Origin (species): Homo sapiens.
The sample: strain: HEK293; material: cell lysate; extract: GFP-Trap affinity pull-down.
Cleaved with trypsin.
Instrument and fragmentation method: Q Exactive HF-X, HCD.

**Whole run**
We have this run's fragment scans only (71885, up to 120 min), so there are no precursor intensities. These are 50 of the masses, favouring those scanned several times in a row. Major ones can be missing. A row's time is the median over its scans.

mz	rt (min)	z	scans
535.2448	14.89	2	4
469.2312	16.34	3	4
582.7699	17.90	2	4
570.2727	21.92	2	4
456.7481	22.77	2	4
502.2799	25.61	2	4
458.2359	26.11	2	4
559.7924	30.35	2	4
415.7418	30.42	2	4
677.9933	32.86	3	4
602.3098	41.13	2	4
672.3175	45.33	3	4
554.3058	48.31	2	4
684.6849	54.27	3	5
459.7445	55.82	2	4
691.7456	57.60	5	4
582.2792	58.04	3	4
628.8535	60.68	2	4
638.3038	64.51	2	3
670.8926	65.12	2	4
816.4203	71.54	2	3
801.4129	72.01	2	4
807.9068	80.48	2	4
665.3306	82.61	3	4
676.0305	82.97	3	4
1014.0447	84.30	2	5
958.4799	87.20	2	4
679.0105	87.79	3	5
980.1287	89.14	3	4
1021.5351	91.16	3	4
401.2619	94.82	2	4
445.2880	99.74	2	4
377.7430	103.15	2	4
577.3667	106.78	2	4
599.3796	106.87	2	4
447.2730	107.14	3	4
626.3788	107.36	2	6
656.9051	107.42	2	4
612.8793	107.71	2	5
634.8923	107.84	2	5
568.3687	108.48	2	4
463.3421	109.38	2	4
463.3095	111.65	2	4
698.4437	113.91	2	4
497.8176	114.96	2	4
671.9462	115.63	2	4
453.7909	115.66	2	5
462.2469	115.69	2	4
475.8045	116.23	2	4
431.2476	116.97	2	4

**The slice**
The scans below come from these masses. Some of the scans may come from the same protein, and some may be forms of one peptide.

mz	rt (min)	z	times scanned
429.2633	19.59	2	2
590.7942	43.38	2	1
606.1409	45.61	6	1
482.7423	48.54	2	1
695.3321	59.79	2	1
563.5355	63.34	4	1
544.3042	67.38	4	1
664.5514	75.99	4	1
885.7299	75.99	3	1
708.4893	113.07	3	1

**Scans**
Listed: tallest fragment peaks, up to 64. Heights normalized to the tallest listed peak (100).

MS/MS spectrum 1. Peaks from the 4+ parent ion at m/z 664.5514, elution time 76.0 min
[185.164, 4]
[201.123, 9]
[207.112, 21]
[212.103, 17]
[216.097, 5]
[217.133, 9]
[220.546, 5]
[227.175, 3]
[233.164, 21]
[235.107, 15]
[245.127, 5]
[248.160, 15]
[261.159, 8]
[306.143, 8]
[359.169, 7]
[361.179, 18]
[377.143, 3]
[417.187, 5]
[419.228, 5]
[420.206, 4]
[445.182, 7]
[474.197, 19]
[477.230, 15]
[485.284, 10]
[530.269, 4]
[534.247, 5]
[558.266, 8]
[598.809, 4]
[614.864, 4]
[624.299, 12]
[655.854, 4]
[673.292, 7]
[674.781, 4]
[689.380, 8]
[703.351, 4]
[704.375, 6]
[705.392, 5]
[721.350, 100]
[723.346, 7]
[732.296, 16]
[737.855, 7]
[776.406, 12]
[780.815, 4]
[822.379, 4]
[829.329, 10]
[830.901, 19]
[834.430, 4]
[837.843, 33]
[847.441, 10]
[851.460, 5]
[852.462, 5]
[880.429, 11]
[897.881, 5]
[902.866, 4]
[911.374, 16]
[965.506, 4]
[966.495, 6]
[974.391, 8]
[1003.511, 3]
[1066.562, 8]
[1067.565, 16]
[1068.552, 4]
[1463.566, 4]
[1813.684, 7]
Peaks accounted for:
721.350: y7+
837.843: b14++
233.164: int FI-CO
474.197: int DPNF
361.179: y7++
212.103: int PN
911.374: b15++
732.296: b12++
248.160: y2+
477.230: y5+
624.299: y6+
829.329: b14-NH3++
217.133: int PF-CO
558.266: b5+
261.159: int FI
974.391: b8+
445.182: b4+
359.169: int PNF
673.292: b6+
245.127: int PF
417.187: a4+
420.206: y4+
902.866: b15-NH3++
674.781: b11++
834.430: y8+
780.815: b13++
530.269: a5+
377.143: int FGGD
Rank 1: GSYHLDWDKMDDPNFIPFGGDTK (0.99)
Source protein: Transforming acidic coiled-coil-containing protein 3 (TACC3, Q9Y6A5)

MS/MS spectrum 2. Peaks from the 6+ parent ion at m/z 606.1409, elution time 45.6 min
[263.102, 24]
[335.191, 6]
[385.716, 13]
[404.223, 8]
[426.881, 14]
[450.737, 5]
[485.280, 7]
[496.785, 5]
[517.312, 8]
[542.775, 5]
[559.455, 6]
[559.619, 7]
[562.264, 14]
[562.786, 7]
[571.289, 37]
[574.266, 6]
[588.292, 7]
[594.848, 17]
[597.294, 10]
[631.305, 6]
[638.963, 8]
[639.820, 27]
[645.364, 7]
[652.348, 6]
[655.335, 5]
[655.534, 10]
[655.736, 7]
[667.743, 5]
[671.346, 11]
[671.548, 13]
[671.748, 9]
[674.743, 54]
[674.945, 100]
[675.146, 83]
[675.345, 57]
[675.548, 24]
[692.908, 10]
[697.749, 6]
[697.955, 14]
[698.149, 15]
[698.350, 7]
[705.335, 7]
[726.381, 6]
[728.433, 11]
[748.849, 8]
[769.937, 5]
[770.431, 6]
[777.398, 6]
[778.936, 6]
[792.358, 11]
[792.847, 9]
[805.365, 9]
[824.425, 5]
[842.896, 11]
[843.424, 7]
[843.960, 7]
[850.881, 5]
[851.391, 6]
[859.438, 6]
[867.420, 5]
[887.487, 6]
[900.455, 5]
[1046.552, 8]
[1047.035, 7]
Peaks accounted for:
571.289: y11++
639.820: y12++
263.102: b2+
562.264: y16+++
426.881: y12+++
385.716: y7++
842.896: y16++
792.358: y15++
638.963: y18+++
748.849: y14++
705.335: y13++
562.786: y11-NH3++
652.348: y6-NH3+
335.191: y6++
631.305: y12-NH3++
770.431: y7+
542.775: y10++
Rank 1: FDPLLRDSPGRPVPVATETSSMHGANETPSGRPR (0.90)
Source protein: Transforming acidic coiled-coil-containing protein 3 (TACC3, Q9Y6A5)

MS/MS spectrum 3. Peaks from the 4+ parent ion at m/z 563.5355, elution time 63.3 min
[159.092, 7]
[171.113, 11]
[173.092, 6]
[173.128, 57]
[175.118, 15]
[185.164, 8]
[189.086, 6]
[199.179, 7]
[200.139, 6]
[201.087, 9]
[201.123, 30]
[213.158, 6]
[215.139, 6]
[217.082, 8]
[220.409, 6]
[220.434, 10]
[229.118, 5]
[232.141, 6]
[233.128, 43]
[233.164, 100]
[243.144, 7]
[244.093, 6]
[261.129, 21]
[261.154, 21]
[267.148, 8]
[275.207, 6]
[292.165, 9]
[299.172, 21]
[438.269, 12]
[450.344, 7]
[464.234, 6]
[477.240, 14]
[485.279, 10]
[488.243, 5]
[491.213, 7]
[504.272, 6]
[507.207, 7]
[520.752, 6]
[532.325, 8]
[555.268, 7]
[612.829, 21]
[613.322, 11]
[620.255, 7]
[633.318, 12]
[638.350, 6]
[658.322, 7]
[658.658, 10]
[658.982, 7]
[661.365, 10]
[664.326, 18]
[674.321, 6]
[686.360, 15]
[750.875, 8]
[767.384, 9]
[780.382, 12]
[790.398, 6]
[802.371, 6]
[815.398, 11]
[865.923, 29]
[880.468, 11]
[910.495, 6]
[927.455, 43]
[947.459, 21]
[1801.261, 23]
Peaks accounted for:
233.164: a2+
865.923: y14++
947.459: y15++
612.829: y10++
664.326: y16+++
686.360: y11++
438.269: y3+
880.468: y7+
815.398: y13++
767.384: y6+
750.875: y12++
620.255: int PYTEE
507.207: int TEEF
491.213: int PYTE
638.350: y5+
275.207: y2+
Rank 1: FIPYTEEFSEKLEAEYKK (0.99)
Source protein: SEC23-interacting protein (SEC23IP, Q9Y6Y8)

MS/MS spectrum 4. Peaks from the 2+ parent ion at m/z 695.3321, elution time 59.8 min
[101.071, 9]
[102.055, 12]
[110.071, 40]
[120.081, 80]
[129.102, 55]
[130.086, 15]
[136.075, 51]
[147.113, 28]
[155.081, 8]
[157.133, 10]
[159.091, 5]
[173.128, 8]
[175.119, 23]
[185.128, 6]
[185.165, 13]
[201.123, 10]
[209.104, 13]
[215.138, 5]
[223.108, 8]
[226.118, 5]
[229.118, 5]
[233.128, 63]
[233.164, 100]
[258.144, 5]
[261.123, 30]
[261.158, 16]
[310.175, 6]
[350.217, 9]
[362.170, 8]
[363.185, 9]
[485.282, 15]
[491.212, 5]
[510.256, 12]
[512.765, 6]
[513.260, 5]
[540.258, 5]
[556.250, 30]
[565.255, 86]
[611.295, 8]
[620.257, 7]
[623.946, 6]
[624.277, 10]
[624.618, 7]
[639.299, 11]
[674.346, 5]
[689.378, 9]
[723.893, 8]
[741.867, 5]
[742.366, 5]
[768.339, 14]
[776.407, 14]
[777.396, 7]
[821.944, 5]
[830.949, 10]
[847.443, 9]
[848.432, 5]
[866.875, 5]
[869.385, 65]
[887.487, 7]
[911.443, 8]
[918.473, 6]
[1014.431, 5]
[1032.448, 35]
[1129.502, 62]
Peaks accounted for:
233.164: a2+
565.255: y9++
120.081: Imm-F
869.385: y7+
233.128: int PY-CO
1129.502: y9+
129.102: y1-H2O+
136.075: Imm-Y
1032.448: y8+
556.250: y9-H2O++
261.123: int PY
147.113: y1+
261.158: b2+
130.086: y1-NH3+
768.339: y6+
102.055: Imm-E
510.256: y4+
639.299: y5+
363.185: y3+
362.170: int PYT
620.257: int PYTEE
491.212: int PYTE
1014.431: y8-H2O+
258.144: y2-H2O+
Rank 1: FIPYTEEFSEK (0.99)
Source protein: SEC23-interacting protein (SEC23IP, Q9Y6Y8)

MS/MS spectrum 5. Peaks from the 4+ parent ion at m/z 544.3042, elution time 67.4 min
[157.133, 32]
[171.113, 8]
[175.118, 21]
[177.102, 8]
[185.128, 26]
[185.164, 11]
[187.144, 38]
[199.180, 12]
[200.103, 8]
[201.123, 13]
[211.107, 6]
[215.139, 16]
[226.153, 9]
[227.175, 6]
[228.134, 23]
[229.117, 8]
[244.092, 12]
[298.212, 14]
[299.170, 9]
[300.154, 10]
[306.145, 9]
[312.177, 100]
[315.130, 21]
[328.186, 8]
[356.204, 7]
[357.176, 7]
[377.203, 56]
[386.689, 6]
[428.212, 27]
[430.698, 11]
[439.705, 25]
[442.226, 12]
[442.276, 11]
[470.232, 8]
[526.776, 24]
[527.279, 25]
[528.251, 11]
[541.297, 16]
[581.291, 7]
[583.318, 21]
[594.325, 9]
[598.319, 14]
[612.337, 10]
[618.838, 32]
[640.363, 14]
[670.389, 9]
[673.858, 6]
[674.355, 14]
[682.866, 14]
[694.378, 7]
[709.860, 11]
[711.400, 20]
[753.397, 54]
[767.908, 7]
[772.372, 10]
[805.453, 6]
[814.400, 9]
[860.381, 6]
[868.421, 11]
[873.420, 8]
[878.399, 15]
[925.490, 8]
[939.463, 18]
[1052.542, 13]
Peaks accounted for:
312.177: y2+
377.203: y6++
753.397: y6+
157.133: int AI-CO
618.838: y11++
428.212: b4+
185.128: int AI
527.279: y9++ M+1
526.776: y9++
228.134: b2+
583.318: y10++
175.118: y1+
315.130: int NEA
711.400: b7+
939.463: y8+
541.297: b5+
298.212: int AII
674.355: y12-NH3++
682.866: y12++
640.363: b6+
1052.542: y9+
442.226: int DPKT
199.180: int II-CO
244.092: int NE
528.251: y4+
868.421: y7+
300.154: int IAD
226.153: int PK
299.170: int AVQ
470.232: y8++
171.113: int VA
200.103: int QA
357.176: b3+
694.378: b7-NH3+
227.175: int II
211.107: b2-NH3+
673.858: y12-H2O++
Rank 1: INEAIVAVQAIIADPKTDHR (0.99)
Source protein: RNA transcription, translation and transport factor protein (RTRAF, Q9Y224)

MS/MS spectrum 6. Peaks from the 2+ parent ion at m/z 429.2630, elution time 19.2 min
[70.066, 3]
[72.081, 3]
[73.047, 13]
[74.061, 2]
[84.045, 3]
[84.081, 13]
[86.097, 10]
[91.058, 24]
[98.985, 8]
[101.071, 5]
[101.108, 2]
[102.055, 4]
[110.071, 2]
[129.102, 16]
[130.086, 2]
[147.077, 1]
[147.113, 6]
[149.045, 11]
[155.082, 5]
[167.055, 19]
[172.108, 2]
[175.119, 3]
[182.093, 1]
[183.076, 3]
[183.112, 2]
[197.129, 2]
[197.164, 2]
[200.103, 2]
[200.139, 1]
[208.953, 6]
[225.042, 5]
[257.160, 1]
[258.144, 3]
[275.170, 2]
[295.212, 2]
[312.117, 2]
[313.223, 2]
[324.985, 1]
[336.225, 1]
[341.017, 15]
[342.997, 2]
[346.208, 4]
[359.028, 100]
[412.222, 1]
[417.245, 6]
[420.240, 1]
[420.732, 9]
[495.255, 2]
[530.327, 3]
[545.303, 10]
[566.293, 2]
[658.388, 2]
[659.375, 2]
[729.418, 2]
Peaks accounted for:
84.081: Imm-K-NH3
86.097: Imm-L/I
545.303: y5+
70.066: Imm-P
72.081: Imm-V
175.119: y1+
729.418: y7+
183.112: b2-NH3+
313.223: b3+
101.108: a1+
658.388: y6+
295.212: b3-H2O+
197.129: b4-NH3++
257.160: y2-NH3+
200.139: b2+
Rank 1: KAIPSSVR (0.90)
Source protein: Disks large-associated protein 5 (DLGAP5, Q15398)

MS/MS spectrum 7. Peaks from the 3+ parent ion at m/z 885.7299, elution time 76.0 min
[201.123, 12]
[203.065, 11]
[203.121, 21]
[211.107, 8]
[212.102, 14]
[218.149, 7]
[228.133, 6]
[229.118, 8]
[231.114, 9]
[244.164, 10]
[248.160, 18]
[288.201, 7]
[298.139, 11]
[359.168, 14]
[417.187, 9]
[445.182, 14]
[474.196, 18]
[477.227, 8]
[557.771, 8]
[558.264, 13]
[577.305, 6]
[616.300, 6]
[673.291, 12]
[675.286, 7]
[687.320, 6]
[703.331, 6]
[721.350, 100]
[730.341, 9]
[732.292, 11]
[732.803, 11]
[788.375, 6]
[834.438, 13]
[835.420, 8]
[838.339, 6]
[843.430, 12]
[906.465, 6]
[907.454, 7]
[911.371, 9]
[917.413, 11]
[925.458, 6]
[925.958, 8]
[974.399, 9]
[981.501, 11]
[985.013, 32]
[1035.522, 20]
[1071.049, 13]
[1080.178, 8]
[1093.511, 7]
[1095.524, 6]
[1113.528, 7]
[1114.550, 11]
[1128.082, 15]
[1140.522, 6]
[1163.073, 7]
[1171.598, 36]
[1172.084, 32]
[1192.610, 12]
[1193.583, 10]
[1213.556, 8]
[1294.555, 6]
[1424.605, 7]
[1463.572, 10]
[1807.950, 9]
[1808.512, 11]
The same neutral mass as scan 1, in a different charge state and at about the same time. Recurring here: that scan's b6+, b8+, b12++, b15++, y2+, y5+, y7+ and y8+.
Peaks accounted for:
721.350: y7+
248.160: y2+
474.196: int DPNF
445.182: b4+
359.168: int PNF
834.438: y8+
558.264: b5+
1192.610: y11+
673.291: b6+
981.501: y9+
732.292: b12++
1463.572: b12+
911.371: b15++
417.187: a4+
974.399: b8+
477.227: y5+
703.331: y7-H2O+
Rank 1: GSYHLDWDKMDDPNFIPFGGDTK (0.90)
Source protein: Transforming acidic coiled-coil-containing protein 3 (TACC3, Q9Y6A5)

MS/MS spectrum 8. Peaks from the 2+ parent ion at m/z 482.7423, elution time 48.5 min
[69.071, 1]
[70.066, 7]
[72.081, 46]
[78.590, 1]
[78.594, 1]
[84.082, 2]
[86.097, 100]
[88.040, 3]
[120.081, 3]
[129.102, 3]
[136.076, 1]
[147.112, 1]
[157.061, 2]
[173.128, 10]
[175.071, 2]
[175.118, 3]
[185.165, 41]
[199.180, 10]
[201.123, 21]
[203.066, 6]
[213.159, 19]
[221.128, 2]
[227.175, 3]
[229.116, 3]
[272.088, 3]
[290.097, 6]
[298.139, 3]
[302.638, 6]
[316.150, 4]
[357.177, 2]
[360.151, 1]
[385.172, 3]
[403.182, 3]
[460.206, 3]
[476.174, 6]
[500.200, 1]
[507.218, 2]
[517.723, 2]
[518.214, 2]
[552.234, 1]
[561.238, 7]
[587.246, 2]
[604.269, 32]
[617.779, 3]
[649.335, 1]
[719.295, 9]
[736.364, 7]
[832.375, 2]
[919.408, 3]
Peaks accounted for:
86.097: Imm-L/I
201.123: a2+
736.364: y6+
316.150: b3+
298.139: b3-H2O+
88.040: a1+
229.116: b2+
175.118: y1+
649.335: y5+
Rank 1: DISTEMIR (0.85)
Source protein: Disks large-associated protein 5 (DLGAP5, Q15398)

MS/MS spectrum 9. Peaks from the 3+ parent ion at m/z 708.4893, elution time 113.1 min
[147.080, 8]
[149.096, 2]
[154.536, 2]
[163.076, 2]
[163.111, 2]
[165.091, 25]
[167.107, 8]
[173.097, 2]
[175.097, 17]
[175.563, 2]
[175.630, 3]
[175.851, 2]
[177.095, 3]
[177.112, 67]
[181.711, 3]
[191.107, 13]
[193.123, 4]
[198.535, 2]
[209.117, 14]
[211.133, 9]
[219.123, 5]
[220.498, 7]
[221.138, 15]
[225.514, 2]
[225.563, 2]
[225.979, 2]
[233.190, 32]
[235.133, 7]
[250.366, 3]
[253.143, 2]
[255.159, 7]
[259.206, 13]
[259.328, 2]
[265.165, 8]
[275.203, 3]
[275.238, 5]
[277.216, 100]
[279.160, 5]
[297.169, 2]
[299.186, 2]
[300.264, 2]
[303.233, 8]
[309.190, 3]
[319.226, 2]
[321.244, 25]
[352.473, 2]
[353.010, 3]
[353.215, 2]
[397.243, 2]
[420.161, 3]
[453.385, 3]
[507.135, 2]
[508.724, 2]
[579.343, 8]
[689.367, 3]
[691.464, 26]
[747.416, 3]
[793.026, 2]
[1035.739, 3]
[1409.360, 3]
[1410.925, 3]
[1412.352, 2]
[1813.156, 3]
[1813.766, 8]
Peaks accounted for: nothing assigned
Rank 1: unassigned

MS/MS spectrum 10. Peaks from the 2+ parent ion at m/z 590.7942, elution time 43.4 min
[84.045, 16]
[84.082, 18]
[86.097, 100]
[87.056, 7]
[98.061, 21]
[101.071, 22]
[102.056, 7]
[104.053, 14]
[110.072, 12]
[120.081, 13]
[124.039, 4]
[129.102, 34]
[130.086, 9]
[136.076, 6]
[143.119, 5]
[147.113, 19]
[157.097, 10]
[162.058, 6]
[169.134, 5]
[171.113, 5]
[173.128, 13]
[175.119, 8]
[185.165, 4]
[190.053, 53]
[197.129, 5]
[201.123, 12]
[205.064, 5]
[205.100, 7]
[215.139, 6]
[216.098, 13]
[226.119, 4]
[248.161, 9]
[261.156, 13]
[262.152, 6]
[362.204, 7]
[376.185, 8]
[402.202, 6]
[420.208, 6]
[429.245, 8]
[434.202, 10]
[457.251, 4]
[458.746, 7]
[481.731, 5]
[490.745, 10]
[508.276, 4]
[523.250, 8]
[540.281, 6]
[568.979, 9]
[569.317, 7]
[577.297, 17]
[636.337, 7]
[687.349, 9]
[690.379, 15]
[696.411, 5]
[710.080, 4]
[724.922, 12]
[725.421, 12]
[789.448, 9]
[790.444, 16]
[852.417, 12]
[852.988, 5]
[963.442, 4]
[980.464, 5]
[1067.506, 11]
Peaks accounted for:
86.097: Imm-L/I
129.102: y1-H2O+
101.071: Imm-Q
147.113: y1+
84.082: Imm-K-NH3
84.045: Imm-E-H2O
261.156: y2+
173.128: a2+
120.081: Imm-F
852.417: y7+
201.123: b2+
1067.506: y9+
490.745: y8++
130.086: y1-NH3+
523.250: y4+
376.185: y3+
636.337: y5+
102.056: Imm-E
87.056: Imm-N
481.731: y8-H2O++
980.464: y8+
963.442: y8-NH3+
Rank 1: ISQSELFDNK (0.99)
Source protein: Disks large-associated protein 5 (DLGAP5, Q15398)

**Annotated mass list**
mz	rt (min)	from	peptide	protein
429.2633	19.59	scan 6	KAIPSSVR	DLGAP5
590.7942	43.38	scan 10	ISQSELFDNK	DLGAP5
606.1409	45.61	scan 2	FDPLLRDSPGRPVPVATETSSMHGANETPSGRPR	TACC3
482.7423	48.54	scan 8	DISTEMIR	DLGAP5
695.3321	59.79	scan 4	FIPYTEEFSEK	SEC23IP
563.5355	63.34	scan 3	FIPYTEEFSEKLEAEYKK	SEC23IP
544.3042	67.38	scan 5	INEAIVAVQAIIADPKTDHR	RTRAF
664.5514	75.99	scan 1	GSYHLDWDKMDDPNFIPFGGDTK	TACC3
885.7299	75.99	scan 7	GSYHLDWDKMDDPNFIPFGGDTK	TACC3
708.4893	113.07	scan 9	not assigned	-

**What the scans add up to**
- Scans 1, 2 and 7: 2 peptides of Transforming acidic coiled-coil-containing protein 3 (TACC3, Q9Y6A5). These scans cover residues 401-423 and 563-596 of its 838 residues.
- Scans 3 and 4: 2 peptides of SEC23-interacting protein (SEC23IP, Q9Y6Y8). These scans cover residues 355-372 of its 1000 residues.
- Scans 6, 8 and 10: 3 peptides of Disks large-associated protein 5 (DLGAP5, Q15398). These scans cover residues 13-20, 144-151 and 786-795 of its 846 residues.